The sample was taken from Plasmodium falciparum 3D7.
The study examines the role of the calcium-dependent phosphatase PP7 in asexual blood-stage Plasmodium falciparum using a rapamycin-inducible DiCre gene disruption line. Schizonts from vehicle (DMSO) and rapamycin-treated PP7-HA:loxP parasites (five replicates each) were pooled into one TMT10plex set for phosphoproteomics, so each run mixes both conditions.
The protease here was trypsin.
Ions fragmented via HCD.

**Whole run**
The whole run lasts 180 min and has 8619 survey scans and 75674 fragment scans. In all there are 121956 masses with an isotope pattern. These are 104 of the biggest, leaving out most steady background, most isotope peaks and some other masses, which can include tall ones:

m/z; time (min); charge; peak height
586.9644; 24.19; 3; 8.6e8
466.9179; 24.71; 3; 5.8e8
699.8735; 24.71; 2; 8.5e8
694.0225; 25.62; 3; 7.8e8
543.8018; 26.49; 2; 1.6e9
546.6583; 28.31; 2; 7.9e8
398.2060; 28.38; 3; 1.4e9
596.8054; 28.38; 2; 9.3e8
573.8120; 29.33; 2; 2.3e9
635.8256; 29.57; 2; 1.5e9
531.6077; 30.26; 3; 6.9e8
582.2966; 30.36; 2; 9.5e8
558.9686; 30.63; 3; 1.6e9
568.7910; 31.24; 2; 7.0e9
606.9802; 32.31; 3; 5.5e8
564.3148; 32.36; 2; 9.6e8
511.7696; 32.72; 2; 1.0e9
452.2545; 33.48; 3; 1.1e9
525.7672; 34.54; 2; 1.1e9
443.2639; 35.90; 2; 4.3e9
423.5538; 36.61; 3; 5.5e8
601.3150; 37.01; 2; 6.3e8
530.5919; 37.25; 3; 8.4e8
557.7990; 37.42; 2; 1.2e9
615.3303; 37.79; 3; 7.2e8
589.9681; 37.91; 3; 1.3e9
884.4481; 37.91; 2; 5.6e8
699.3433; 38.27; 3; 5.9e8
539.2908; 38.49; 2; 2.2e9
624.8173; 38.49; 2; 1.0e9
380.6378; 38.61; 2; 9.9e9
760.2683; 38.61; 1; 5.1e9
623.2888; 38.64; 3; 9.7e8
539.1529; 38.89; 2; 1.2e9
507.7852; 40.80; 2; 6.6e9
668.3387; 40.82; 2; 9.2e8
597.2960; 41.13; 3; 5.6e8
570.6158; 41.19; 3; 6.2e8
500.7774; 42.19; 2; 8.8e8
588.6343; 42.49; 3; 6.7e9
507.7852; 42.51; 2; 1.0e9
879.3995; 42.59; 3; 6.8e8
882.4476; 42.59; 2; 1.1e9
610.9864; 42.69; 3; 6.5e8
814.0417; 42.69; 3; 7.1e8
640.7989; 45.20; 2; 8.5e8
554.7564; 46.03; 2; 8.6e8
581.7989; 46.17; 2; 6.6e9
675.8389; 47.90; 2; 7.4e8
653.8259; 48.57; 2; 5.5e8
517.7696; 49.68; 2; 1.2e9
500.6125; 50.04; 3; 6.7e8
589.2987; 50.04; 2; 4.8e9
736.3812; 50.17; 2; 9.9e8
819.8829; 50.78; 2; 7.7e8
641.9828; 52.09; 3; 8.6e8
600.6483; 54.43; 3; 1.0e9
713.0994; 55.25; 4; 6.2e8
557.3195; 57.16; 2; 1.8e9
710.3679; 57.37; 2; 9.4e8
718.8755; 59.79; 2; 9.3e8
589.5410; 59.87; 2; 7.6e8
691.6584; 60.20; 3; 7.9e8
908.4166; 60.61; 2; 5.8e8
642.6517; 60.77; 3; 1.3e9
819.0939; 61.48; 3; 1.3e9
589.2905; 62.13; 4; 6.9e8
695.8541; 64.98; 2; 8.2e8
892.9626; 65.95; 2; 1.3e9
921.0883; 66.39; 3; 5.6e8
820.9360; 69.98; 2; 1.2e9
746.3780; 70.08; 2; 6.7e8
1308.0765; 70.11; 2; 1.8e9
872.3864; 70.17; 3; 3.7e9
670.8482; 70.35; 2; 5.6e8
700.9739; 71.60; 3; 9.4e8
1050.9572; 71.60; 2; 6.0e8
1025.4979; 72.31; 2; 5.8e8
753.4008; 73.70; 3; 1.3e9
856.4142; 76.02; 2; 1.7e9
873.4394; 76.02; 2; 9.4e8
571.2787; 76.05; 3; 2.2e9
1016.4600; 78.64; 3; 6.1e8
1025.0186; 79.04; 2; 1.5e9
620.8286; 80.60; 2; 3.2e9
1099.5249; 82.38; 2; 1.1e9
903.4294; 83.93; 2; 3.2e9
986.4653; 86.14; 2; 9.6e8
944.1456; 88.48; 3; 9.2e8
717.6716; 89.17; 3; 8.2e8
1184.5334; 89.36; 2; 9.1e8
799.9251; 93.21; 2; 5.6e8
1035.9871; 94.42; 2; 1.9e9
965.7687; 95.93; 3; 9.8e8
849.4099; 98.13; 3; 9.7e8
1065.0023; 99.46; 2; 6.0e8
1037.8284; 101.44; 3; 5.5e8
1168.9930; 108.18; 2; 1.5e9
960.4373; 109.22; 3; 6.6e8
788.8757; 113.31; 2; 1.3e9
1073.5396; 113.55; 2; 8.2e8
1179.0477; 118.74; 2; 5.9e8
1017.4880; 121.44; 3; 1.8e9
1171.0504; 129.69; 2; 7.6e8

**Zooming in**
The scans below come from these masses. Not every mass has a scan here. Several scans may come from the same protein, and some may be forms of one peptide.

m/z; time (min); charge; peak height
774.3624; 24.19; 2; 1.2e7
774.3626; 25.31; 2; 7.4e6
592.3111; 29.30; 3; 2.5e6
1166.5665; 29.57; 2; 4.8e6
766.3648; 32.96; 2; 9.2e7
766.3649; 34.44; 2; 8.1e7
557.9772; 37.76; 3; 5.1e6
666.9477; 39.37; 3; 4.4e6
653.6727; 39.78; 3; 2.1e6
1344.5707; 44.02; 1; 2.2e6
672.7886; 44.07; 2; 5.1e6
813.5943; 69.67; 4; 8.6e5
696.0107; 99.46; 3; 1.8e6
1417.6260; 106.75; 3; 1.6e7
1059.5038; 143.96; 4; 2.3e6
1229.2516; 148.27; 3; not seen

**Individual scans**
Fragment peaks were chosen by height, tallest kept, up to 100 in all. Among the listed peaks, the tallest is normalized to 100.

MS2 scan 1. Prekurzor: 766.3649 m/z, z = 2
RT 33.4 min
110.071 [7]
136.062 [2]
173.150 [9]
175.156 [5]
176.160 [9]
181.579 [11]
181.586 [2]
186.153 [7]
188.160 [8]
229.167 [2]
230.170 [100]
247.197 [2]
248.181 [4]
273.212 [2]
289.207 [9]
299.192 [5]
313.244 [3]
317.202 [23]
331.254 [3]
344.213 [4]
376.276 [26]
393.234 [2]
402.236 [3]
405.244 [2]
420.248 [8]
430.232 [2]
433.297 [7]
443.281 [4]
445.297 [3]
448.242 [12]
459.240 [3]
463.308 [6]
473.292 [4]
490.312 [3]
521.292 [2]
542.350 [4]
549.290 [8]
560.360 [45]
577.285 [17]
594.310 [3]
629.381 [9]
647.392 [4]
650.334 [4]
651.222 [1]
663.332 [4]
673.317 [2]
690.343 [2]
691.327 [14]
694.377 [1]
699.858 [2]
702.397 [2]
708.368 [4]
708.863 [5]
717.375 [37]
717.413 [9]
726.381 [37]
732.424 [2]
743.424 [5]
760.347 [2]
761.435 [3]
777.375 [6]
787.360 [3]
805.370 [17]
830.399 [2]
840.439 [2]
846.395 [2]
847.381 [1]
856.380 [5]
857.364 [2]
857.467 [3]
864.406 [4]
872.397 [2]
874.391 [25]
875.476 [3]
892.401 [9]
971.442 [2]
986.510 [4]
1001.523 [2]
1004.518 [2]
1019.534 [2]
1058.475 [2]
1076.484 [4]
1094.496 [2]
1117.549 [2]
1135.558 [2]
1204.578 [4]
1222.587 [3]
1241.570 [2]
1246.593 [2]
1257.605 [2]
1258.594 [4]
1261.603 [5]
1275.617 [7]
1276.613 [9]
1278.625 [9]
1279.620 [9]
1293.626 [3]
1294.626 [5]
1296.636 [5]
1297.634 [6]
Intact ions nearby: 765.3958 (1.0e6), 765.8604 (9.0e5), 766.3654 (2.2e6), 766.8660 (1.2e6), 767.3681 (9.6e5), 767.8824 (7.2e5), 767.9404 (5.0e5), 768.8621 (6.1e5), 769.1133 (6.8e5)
Putative peptide: [TMT6plex]-SMENNS[Phospho]PSK[TMT6plex]
Conf.: very strong
Protein: Single-strand telomeric DNA-binding protein GBP2, putative (PF3D7_1006800, Q8IJX3)
Ions assigned: 376.276 = y1, 463.308 = y2, 560.360 = y3, 317.202 = b1, 448.242 = b2, 577.285 = b3, 691.327 = b4, 805.370 = b5, 445.297 = y2-H2O, 542.350 = y3-H2O, 629.381 = y4-H3PO4, 743.424 = y5-H3PO4, 857.467 = y6-H3PO4, 986.510 = y7-H3PO4, 1117.549 = y8-H3PO4, 430.232 = b2-H2O, 673.317 = b4-H2O, 787.360 = b5-H2O, 874.391 = b6-H3PO4, 971.442 = b7-H3PO4, 1058.475 = b8-H3PO4, 289.207 = a1, 420.248 = a2, 549.290 = a3, 663.332 = a4, 777.375 = a5, 717.375 = p-H3PO4 2+, 230.170 = intact tag

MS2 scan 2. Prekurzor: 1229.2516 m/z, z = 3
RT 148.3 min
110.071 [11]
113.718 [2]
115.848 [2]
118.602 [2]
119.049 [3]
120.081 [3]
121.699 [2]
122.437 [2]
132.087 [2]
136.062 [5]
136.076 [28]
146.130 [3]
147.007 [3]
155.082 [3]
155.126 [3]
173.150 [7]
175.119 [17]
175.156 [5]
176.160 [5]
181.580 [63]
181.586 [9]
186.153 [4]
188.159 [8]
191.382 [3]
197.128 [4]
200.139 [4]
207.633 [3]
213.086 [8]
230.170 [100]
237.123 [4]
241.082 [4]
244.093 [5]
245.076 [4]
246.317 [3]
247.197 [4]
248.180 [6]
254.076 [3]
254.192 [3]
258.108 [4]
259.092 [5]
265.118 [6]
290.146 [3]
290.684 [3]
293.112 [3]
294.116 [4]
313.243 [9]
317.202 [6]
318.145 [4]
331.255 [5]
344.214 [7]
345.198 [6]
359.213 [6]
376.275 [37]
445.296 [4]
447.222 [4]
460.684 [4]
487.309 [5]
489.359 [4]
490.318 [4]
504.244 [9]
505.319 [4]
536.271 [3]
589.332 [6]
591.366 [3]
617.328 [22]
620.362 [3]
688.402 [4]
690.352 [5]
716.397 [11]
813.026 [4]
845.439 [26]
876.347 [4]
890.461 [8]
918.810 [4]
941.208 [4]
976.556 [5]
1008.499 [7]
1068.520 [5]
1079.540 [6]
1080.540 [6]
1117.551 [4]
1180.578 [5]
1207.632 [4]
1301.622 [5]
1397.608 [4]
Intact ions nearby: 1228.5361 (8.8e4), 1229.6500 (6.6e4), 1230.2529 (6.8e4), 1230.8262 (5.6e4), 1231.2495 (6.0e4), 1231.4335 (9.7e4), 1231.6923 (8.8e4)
Putative peptide: [TMT6plex]-GC[Carbamidomethyl]GIVEYATYEEAQEAISS[Phospho]LNDSK[TMT6plex]LEDR
Conf.: very weak
Other candidates: [TMT6plex]-GC[Carbamidomethyl]GIVEYATYEEAQEAIS[Phospho]SLNDSK[TMT6plex]LEDR - very weak; [TMT6plex]-GC[Carbamidomethyl]GIVEYATY[Phospho]EEAQEAISSLNDSK[TMT6plex]LEDR - very weak; [TMT6plex]-GC[Carbamidomethyl]GIVEYATYEEAQEAISSLNDS[Phospho]K[TMT6plex]LEDR - very weak
Protein: Single-strand telomeric DNA-binding protein GBP2, putative (PF3D7_1006800, Q8IJX3)
Ions assigned for the leading candidate: 175.119 = y1, 290.146 = y2, 976.556 = y6, 447.222 = b2, 504.244 = b3, 617.328 = b4, 716.397 = b5, 845.439 = b6, 1008.499 = b7, 1079.540 = b8, 1180.578 = b9, 589.332 = a4, 688.402 = a5, 136.076 = immonium Y, 230.170 = intact tag, 1080.540 = b8 iso1

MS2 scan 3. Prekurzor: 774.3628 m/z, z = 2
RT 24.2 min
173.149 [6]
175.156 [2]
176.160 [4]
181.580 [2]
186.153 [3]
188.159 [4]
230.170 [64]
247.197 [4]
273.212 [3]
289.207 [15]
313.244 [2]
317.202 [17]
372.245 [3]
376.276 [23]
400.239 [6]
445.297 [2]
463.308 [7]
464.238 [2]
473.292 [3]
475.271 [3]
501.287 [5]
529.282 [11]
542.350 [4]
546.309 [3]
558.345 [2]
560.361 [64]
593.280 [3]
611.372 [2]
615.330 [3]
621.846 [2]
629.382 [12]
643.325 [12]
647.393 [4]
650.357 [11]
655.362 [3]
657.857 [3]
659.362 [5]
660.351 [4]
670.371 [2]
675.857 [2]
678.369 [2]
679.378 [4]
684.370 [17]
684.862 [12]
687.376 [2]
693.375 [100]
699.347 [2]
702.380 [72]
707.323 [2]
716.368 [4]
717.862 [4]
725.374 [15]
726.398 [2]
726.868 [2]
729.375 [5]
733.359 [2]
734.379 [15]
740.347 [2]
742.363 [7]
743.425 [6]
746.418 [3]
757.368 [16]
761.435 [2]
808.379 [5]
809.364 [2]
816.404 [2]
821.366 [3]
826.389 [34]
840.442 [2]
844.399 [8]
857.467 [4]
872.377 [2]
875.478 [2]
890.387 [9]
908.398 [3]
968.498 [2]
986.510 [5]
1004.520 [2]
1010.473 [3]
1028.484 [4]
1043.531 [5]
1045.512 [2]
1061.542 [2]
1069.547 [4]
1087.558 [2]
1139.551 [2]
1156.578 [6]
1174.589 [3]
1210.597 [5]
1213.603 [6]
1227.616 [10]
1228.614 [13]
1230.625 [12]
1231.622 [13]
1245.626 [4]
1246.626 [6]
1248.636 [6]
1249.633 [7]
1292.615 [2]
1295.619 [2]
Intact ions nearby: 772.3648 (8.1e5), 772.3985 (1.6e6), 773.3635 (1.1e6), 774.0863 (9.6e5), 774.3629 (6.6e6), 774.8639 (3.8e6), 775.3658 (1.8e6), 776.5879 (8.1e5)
Against scan 1, this peptide measures about 16.00 Da heavier. Shared peaks include scan 1's b1, y1, y2 and y3. Moved by the same mass: scan 1's b2 to 464.238, b3 to 593.280, b4 to 707.323, b5 to 821.366.
Putative peptide: [TMT6plex]-SM[Oxidation]ENNS[Phospho]PSK[TMT6plex]
Conf.: very strong
Protein: Single-strand telomeric DNA-binding protein GBP2, putative (PF3D7_1006800, Q8IJX3)
Ions assigned: 376.276 = y1, 463.308 = y2, 560.361 = y3, 317.202 = b1, 464.238 = b2, 593.280 = b3, 707.323 = b4, 821.366 = b5, 445.297 = y2-H2O, 542.350 = y3-H2O, 629.382 = y4-H3PO4, 743.425 = y5-H3PO4, 857.467 = y6-H3PO4, 986.510 = y7-H3PO4, 400.239 = b2-CH4SO, 529.282 = b3-CH4SO, 643.325 = b4-CH4SO, 757.368 = b5-CH4SO, 890.387 = b6-H3PO4, 289.207 = a1, 725.374 = p-H3PO4 2+, 742.363 = p-CH4SO 2+, 230.170 = intact tag

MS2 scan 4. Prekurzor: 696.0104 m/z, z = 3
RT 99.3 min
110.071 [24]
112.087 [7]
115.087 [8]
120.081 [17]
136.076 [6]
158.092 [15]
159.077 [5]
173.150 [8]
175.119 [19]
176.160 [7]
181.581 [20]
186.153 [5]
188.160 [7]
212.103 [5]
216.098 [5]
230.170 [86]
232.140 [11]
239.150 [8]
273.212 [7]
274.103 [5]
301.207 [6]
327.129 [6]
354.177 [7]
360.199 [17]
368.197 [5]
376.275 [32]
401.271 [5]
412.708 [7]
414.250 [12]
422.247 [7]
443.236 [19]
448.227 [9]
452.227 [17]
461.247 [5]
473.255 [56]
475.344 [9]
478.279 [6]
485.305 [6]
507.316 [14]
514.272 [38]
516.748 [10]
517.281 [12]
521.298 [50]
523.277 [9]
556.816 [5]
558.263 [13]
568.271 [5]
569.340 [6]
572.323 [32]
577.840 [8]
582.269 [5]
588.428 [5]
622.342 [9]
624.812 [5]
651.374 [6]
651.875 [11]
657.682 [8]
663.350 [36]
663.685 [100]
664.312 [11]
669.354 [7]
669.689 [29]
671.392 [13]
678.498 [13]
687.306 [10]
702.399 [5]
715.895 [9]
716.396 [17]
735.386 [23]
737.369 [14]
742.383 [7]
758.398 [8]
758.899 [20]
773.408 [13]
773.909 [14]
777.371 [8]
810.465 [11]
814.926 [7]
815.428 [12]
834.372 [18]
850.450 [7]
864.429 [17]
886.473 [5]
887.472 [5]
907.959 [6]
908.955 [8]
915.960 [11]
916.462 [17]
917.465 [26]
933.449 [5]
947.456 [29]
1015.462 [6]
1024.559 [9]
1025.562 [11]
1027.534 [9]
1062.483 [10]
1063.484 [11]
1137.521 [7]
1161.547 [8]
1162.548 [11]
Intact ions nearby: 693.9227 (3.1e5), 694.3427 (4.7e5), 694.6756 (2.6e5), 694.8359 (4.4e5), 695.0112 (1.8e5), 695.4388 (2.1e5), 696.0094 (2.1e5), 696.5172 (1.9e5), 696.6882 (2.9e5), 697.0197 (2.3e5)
Putative peptide: [TMT6plex]-AGDVVRVDIFEDT[Phospho]QGR
Conf.: very strong
Protein: Single-strand telomeric DNA-binding protein GBP2, putative (PF3D7_1006800, Q8IJX3)
Ions assigned: 175.119 = y1, 232.140 = y2, 360.199 = y3, 301.207 = b1, 473.255 = b3, 572.323 = b4, 671.392 = b5, 414.250 = b6 2+, 521.298 = b8 2+, 577.840 = b9 2+, 651.374 = b10 2+, 715.895 = b11 2+, 773.408 = b12 2+, 158.092 = y1-NH3, 443.236 = y4-H3PO4, 558.263 = y5-H3PO4, 687.306 = y6-H3PO4, 834.372 = y7-H3PO4, 947.456 = y8-H3PO4, 1062.483 = y9-H3PO4, 1161.547 = y10-H3PO4, 758.398 = y13-H3PO4 2+, 810.465 = b6-NH3, 1024.559 = b8-NH3, 814.926 = b13-H3PO4 2+, 273.212 = a1, 663.350 = p-H3PO4 3+, 112.087 = immonium R-NH3, 120.081 = immonium F, 230.170 = intact tag, 773.909 = b12 2+ iso1, 815.428 = b13-H3PO4 2+ iso1, 1025.562 = b8-NH3 iso1, 1063.484 = y9-H3PO4 iso1, 1162.548 = y10-H3PO4 iso1

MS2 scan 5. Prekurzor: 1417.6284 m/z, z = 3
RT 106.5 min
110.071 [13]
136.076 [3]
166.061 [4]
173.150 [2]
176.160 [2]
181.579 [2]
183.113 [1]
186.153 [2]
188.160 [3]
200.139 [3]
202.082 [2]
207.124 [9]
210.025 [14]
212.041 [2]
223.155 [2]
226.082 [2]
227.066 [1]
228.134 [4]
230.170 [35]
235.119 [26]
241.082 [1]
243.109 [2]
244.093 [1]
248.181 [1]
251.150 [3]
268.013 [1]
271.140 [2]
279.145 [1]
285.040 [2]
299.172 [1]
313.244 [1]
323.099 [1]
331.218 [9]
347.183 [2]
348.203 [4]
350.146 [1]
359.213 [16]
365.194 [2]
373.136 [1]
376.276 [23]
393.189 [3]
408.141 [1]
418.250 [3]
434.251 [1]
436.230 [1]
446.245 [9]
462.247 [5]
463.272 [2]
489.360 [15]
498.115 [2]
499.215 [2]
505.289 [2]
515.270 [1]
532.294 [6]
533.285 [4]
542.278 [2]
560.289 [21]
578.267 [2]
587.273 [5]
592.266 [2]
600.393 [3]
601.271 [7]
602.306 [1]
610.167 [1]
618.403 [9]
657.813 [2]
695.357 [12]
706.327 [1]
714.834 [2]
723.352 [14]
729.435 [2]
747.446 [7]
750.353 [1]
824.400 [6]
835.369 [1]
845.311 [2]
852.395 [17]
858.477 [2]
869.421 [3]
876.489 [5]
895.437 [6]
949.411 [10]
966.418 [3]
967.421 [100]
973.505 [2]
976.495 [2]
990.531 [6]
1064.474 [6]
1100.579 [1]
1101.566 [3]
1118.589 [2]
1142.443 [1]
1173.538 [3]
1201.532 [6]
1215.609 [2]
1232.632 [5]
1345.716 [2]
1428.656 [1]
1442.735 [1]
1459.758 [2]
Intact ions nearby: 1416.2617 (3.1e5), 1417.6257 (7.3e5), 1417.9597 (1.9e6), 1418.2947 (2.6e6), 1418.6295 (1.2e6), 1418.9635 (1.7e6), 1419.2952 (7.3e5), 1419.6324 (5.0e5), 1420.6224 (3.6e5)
Putative peptide: no peptide assigned

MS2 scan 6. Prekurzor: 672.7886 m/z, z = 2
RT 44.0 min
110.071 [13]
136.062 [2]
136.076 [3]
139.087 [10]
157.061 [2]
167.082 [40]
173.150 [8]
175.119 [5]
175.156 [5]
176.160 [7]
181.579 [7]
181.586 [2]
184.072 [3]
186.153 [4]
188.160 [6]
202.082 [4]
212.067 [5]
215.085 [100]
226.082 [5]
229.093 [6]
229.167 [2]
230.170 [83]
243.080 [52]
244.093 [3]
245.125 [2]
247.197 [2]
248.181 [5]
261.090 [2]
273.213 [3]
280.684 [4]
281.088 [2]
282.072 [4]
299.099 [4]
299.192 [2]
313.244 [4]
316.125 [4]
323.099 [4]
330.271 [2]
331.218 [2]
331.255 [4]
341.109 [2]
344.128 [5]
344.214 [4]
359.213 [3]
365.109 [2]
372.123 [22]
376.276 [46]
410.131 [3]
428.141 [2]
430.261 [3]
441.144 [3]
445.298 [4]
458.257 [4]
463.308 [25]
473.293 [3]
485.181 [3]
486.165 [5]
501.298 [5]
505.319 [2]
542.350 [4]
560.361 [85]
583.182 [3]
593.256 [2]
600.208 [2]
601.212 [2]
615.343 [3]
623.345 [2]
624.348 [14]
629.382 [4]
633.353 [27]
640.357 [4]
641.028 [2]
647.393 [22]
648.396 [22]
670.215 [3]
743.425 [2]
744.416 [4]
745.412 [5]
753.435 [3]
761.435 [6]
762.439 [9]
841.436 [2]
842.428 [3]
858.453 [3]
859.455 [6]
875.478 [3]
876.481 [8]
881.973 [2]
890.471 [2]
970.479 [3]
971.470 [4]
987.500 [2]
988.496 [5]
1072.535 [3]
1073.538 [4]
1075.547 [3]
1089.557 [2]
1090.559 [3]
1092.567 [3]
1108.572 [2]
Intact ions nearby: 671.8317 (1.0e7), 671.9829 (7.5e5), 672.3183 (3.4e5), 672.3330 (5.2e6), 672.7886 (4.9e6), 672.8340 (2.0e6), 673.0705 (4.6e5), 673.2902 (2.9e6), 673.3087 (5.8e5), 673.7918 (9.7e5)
Relative to scan 1, the neutral mass is about 187.15 Da lighter. Shared peaks include that scan's y1, y2 and y3.
Putative peptide: [Acetyl]-S[Phospho]MENNSPSK[TMT6plex]
Conf.: very strong
Protein: Single-strand telomeric DNA-binding protein GBP2, putative (PF3D7_1006800, Q8IJX3)
Ions assigned: 376.276 = y1, 463.308 = y2, 560.361 = y3, 647.393 = y4, 761.435 = y5, 875.478 = y6, 445.298 = y2-H2O, 542.350 = y3-H2O, 629.382 = y4-H2O, 743.425 = y5-H2O, 744.416 = y5-NH3, 858.453 = y6-NH3, 987.500 = y7-NH3, 243.080 = b2-H3PO4, 372.123 = b3-H3PO4, 486.165 = b4-H3PO4, 600.208 = b5-H3PO4, 316.125 = int(NNS), 230.170 = intact tag

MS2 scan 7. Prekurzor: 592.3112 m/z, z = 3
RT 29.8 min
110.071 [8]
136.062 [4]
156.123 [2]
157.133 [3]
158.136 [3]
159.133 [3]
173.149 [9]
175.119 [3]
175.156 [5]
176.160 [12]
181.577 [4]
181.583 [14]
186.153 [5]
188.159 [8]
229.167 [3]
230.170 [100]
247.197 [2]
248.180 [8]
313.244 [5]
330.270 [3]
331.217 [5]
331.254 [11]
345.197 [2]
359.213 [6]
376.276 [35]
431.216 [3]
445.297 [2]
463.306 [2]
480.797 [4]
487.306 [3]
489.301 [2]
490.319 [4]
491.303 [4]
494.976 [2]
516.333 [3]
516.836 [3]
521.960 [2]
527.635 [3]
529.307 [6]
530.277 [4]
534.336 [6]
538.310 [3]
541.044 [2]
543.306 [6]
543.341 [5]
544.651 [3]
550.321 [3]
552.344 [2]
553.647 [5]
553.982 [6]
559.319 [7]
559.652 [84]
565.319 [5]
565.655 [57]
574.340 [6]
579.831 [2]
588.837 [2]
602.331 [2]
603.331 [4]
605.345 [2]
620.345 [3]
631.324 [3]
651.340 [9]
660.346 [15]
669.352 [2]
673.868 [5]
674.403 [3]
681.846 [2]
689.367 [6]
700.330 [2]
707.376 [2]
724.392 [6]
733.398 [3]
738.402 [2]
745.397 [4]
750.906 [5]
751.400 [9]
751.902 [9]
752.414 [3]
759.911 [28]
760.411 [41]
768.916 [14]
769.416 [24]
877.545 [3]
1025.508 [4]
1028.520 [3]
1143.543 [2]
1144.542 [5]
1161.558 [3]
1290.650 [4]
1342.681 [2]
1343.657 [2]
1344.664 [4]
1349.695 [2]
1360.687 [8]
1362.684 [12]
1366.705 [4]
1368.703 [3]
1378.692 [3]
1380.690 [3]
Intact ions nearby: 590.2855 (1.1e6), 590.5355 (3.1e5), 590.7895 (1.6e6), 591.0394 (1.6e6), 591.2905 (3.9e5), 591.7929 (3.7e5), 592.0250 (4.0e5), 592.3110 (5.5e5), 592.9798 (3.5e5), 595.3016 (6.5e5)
Putative peptide: [TMT6plex]-ENGTK[TMT6plex]S[Phospho]EDK[TMT6plex]
Conf.: moderate
Other candidates: [TMT6plex]-ENGT[Phospho]K[TMT6plex]SEDK[TMT6plex] - very weak
Protein: Erythrocyte membrane protein 1, PfEMP1 (PF3D7_0600200, C6KSK8)
Ions assigned for the leading candidate: 376.276 = y1, 491.303 = y2, 620.345 = y3, 359.213 = b1, 530.277 = b3, 631.324 = b4, 700.330 = b8 2+, 602.331 = y3-H2O, 689.367 = y4-H3PO4, 574.340 = y6-H3PO4 2+, 529.307 = b6-H3PO4 2+, 651.340 = b8-H3PO4 2+, 331.217 = a1, 603.331 = a4, 559.652 = p-H3PO4 3+, 516.333 = int(GTK[TMT6plex]), 230.170 = intact tag

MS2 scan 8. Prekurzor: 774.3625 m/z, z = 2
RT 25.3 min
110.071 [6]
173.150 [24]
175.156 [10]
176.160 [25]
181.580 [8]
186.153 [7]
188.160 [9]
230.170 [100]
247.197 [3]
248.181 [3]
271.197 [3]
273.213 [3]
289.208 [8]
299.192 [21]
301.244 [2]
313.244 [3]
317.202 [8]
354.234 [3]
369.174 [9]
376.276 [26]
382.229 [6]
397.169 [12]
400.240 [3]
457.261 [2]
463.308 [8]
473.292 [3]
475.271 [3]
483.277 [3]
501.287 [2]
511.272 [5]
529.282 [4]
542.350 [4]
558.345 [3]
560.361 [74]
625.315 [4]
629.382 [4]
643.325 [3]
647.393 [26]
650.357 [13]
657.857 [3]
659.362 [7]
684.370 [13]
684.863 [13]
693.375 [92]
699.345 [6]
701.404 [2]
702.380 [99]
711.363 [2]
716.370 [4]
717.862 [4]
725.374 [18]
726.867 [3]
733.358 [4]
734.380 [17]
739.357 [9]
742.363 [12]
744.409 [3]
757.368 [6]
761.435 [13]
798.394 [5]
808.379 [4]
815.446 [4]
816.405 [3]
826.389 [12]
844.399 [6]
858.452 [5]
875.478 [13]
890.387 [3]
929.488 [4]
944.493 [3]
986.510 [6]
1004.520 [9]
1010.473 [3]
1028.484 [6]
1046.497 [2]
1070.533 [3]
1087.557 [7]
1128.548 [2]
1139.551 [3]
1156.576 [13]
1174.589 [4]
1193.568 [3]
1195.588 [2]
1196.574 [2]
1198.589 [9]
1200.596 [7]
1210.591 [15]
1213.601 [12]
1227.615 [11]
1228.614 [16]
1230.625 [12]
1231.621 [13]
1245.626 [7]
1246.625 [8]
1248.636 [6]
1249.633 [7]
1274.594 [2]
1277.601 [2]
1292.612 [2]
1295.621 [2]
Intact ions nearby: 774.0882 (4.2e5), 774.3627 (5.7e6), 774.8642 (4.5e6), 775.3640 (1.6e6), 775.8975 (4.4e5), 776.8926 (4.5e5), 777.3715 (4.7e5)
The same precursor as scan 3. A modification may sit on another residue here, which would move the fragments between the two sites. The peaks in common include scan 3's y1, y2 and y3.
Putative peptide: [TMT6plex]-S[Phospho]M[Oxidation]ENNSPSK[TMT6plex]
Conf.: very strong
Protein: Single-strand telomeric DNA-binding protein GBP2, putative (PF3D7_1006800, Q8IJX3)
Ions assigned: 376.276 = y1, 463.308 = y2, 560.361 = y3, 647.393 = y4, 761.435 = y5, 875.478 = y6, 1004.520 = y7, 397.169 = b1, 542.350 = y3-H2O, 629.382 = y4-H2O, 744.409 = y5-NH3, 858.452 = y6-NH3, 986.510 = y7-H2O, 1087.557 = y8-CH4SO, 890.387 = b6-H3PO4, 369.174 = a1, 725.374 = p-H3PO4 2+, 742.363 = p-CH4SO 2+, 230.170 = intact tag

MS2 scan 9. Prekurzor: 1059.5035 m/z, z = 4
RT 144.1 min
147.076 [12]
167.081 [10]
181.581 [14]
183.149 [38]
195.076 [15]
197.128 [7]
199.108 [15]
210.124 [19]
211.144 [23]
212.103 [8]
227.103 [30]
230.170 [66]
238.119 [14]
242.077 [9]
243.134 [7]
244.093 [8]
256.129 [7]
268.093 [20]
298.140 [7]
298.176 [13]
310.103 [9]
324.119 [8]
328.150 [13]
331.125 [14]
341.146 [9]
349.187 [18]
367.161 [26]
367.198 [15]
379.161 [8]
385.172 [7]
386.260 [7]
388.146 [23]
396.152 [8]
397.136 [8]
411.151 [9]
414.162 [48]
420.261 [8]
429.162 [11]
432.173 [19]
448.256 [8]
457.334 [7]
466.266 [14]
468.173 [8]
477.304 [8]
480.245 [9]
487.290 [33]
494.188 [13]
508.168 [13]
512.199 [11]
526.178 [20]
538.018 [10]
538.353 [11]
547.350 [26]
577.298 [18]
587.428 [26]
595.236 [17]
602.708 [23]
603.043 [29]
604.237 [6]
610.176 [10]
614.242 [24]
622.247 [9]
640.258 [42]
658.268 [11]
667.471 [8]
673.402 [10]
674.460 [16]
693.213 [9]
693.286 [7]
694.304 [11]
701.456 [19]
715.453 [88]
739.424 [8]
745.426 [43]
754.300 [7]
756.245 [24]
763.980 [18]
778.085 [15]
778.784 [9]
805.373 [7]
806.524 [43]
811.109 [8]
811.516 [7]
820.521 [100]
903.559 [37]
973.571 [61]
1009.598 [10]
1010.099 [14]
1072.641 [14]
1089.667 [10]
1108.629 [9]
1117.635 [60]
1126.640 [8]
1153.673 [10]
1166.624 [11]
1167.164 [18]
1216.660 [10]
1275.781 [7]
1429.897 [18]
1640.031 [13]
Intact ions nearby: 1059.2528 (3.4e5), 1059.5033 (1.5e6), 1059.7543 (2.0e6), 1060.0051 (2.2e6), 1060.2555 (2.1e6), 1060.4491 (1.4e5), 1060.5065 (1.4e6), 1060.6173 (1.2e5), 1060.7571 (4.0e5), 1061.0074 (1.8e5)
Putative peptide: no reliable match

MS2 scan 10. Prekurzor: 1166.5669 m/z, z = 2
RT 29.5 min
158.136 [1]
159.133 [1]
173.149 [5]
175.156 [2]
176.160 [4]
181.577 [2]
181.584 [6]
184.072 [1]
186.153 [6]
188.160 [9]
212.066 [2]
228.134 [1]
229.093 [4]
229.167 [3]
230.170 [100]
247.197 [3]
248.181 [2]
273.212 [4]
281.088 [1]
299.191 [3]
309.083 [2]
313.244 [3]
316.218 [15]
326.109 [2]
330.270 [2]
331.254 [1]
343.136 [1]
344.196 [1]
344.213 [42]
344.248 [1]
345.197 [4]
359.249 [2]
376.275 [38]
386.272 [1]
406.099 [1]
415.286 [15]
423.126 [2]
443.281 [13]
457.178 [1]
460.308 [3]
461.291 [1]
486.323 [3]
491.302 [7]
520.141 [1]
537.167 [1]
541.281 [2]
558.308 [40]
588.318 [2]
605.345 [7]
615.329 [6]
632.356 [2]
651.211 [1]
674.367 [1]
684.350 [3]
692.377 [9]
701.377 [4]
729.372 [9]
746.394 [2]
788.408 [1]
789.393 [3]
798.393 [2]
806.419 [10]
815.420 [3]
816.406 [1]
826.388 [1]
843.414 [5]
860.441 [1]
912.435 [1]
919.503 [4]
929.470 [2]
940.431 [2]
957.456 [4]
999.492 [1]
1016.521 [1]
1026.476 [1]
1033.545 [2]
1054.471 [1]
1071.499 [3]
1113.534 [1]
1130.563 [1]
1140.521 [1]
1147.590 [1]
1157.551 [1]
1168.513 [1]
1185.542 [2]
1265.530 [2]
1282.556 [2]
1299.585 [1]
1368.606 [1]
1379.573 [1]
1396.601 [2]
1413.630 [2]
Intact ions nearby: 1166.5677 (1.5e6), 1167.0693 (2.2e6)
Putative peptide: [TMT6plex]-NVDGNNNNNNNINSNDK[TMT6plex]
Conf.: very strong
Protein: Uncharacterized protein MAL13P1.304 (MAL13P1.304, Q8ID94)
Ions assigned: 376.275 = y1, 491.302 = y2, 605.345 = y3, 692.377 = y4, 806.419 = y5, 919.503 = y6, 1033.545 = y7, 1147.590 = y8, 344.213 = b1, 443.281 = b2, 558.308 = b3, 615.329 = b4, 729.372 = b5, 843.414 = b6, 957.456 = b7, 1071.499 = b8, 1185.542 = b9, 1299.585 = b10, 1413.630 = b11, 359.249 = y1-NH3, 588.318 = y3-NH3, 674.367 = y4-H2O, 788.408 = y5-H2O, 789.393 = y5-NH3, 1016.521 = y7-NH3, 1130.563 = y8-NH3, 541.281 = b3-NH3, 826.388 = b6-NH3, 940.431 = b7-NH3, 1054.471 = b8-NH3, 1168.513 = b9-NH3, 1282.556 = b10-NH3, 1396.601 = b11-NH3, 316.218 = a1, 415.286 = a2, 701.377 = a5, 815.420 = a6, 1157.551 = p-H2O 2+, 228.134 = int(NI), 229.093 = int(NN), 343.136 = int(NNN), 457.178 = int(NNNN), 230.170 = intact tag

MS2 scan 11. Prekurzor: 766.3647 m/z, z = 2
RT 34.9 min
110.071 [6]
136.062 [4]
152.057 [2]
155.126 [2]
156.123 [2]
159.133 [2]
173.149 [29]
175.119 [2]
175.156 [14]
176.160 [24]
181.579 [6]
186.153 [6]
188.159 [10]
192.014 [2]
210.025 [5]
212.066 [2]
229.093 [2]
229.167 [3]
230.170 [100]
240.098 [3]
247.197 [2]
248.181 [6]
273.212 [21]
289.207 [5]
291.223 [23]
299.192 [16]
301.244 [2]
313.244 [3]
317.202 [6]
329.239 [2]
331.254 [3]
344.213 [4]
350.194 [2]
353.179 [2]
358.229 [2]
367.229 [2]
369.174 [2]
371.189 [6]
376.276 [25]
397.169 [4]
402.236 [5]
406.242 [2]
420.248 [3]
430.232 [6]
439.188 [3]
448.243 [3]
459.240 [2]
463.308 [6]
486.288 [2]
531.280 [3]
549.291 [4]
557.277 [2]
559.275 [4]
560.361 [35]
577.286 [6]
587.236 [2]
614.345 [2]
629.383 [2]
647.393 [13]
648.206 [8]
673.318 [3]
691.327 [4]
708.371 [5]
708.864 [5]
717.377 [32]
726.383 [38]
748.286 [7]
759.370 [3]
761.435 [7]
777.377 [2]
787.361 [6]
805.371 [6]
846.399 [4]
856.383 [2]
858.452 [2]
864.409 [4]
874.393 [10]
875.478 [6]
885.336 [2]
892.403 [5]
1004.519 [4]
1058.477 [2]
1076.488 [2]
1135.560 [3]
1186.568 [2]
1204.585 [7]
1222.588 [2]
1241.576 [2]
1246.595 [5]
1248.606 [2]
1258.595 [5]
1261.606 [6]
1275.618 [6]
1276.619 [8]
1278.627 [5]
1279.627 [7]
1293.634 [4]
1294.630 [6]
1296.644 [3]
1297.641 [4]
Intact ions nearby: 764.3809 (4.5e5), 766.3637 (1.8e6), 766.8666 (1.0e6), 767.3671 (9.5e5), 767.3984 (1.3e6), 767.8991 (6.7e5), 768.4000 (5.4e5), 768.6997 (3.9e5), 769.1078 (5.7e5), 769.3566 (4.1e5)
The same precursor as scan 1, but 2 min later. A modification may sit on another residue here, which would move the fragments between the two sites. Shared peaks include that scan's y1, y2 and y3.
Putative peptide: [TMT6plex]-S[Phospho]MENNSPSK[TMT6plex]
Conf.: very strong
Protein: Single-strand telomeric DNA-binding protein GBP2, putative (PF3D7_1006800, Q8IJX3)
Ions assigned: 376.276 = y1, 463.308 = y2, 560.361 = y3, 647.393 = y4, 761.435 = y5, 875.478 = y6, 1004.519 = y7, 1135.560 = y8, 397.169 = b1, 885.336 = b5, 629.383 = y4-H2O, 858.452 = y6-NH3, 430.232 = b2-H3PO4, 559.275 = b3-H3PO4, 673.318 = b4-H3PO4, 787.361 = b5-H3PO4, 874.393 = b6-H3PO4, 1058.477 = b8-H3PO4, 369.174 = a1, 717.377 = p-H3PO4 2+, 230.170 = intact tag

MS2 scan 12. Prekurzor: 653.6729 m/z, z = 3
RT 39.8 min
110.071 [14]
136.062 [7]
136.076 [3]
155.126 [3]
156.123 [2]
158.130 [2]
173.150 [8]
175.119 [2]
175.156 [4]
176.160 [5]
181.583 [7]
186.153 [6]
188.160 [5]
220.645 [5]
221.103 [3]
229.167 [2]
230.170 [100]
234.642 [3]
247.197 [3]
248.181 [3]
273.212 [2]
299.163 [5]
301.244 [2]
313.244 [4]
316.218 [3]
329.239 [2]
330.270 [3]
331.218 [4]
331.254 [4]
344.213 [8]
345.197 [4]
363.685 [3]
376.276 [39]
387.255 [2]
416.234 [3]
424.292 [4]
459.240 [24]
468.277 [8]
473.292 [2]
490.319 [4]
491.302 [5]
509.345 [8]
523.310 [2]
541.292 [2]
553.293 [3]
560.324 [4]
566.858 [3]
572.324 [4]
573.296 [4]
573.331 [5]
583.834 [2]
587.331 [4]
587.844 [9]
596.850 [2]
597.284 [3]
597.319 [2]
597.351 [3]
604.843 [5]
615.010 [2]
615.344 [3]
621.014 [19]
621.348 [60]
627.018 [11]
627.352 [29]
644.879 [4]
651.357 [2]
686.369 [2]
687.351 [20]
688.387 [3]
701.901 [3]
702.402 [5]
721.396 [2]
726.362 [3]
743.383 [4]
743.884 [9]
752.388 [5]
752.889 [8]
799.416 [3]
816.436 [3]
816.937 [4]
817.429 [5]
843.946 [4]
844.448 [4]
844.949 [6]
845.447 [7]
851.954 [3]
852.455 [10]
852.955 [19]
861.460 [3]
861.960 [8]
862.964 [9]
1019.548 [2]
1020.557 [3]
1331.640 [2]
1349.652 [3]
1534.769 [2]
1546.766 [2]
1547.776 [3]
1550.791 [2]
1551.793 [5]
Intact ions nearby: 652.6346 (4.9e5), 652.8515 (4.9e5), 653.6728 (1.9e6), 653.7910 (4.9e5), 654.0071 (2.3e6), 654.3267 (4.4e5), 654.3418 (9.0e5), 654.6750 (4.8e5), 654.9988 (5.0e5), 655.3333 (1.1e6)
Putative peptide: [TMT6plex]-NDIDK[TMT6plex]EQS[Phospho]DK[TMT6plex]
Conf.: very strong
Protein: Uncharacterized protein MAL13P1.304 (MAL13P1.304, Q8ID94)
Ions assigned: 376.276 = y1, 491.302 = y2, 344.213 = b1, 459.240 = b2, 572.324 = b3, 687.351 = b4, 587.331 = b6 2+, 651.357 = b7 2+, 473.292 = y2-H2O, 560.324 = y3-H3PO4, 688.387 = y4-H3PO4, 817.429 = y5-H3PO4, 587.844 = y6-H3PO4 2+, 701.901 = y8-H3PO4 2+, 743.383 = b9-H3PO4 2+, 316.218 = a1, 621.014 = p-H3PO4 3+, 230.170 = intact tag, 702.402 = y8-H3PO4 2+ iso1

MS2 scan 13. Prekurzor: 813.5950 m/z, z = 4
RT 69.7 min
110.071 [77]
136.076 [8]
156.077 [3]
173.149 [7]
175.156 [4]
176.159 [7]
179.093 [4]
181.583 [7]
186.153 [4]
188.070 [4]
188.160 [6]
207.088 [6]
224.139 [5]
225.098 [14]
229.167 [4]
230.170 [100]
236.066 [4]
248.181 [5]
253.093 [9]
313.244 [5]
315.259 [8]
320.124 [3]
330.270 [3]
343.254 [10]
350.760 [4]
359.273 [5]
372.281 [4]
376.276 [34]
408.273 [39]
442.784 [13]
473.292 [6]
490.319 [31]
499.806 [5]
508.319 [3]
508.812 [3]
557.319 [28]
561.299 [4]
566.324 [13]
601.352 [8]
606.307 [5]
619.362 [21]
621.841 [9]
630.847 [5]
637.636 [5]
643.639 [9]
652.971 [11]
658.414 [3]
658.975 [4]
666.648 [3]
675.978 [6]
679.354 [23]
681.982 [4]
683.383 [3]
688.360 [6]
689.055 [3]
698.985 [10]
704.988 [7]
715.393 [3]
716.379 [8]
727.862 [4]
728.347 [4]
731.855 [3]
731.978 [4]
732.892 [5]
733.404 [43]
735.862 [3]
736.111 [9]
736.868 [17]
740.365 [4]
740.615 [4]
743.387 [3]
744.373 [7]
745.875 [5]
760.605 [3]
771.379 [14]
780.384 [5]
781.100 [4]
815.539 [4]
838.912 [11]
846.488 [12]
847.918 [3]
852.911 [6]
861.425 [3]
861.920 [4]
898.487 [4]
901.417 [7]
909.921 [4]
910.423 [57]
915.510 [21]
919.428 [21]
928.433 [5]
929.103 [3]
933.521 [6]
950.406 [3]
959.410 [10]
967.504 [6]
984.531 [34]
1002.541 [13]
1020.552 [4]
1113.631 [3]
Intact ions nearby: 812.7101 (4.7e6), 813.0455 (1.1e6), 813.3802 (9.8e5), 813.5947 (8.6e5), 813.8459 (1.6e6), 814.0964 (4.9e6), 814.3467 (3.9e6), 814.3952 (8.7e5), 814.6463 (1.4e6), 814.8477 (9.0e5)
Putative peptide: unidentified

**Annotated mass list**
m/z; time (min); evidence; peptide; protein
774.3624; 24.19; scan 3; [TMT6plex]-SM[Oxidation]ENNS[Phospho]PSK[TMT6plex]; Single-strand telomeric DNA-binding protein GBP2, putative (Q8IJX3)
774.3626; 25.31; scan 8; [TMT6plex]-S[Phospho]M[Oxidation]ENNSPSK[TMT6plex]; Single-strand telomeric DNA-binding protein GBP2, putative (Q8IJX3)
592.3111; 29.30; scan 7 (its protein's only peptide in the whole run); [TMT6plex]-ENGTK[TMT6plex]S[Phospho]EDK[TMT6plex] (site uncertain); Erythrocyte membrane protein 1, PfEMP1 (C6KSK8) (rests on one peptide)
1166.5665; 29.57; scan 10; [TMT6plex]-NVDGNNNNNNNINSNDK[TMT6plex]; MAL13P1.304
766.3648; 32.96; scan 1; [TMT6plex]-SMENNS[Phospho]PSK[TMT6plex]; Single-strand telomeric DNA-binding protein GBP2, putative (Q8IJX3)
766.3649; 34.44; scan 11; [TMT6plex]-S[Phospho]MENNSPSK[TMT6plex]; Single-strand telomeric DNA-binding protein GBP2, putative (Q8IJX3)
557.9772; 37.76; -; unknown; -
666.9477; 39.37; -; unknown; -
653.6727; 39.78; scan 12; [TMT6plex]-NDIDK[TMT6plex]EQS[Phospho]DK[TMT6plex]; MAL13P1.304
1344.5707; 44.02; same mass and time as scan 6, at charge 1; [Acetyl]-S[Phospho]MENNSPSK[TMT6plex]; Single-strand telomeric DNA-binding protein GBP2, putative (Q8IJX3)
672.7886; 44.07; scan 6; [Acetyl]-S[Phospho]MENNSPSK[TMT6plex]; Single-strand telomeric DNA-binding protein GBP2, putative (Q8IJX3)
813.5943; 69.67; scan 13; unknown; -
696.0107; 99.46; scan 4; [TMT6plex]-AGDVVRVDIFEDT[Phospho]QGR; Single-strand telomeric DNA-binding protein GBP2, putative (Q8IJX3)
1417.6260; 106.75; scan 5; unknown; -
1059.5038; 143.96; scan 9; unknown; -
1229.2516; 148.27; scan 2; [TMT6plex]-GC[Carbamidomethyl]GIVEYATYEEAQEAISS[Phospho]LNDSK[TMT6plex]LEDR (site uncertain); Single-strand telomeric DNA-binding protein GBP2, putative (Q8IJX3)

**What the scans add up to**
- Scans 1, 2, 3, 4, 6, 8 and 11: 3 peptides of Single-strand telomeric DNA-binding protein GBP2, putative (PF3D7_1006800, Q8IJX3). These scans cover residues 2-10, 35-50 and 53-80 of its 246 residues.
- Scans 10 and 12: 2 peptides of Uncharacterized protein MAL13P1.304 (MAL13P1.304, Q8ID94). These scans cover residues 763-779 and 1064-1073 of its 1792 residues.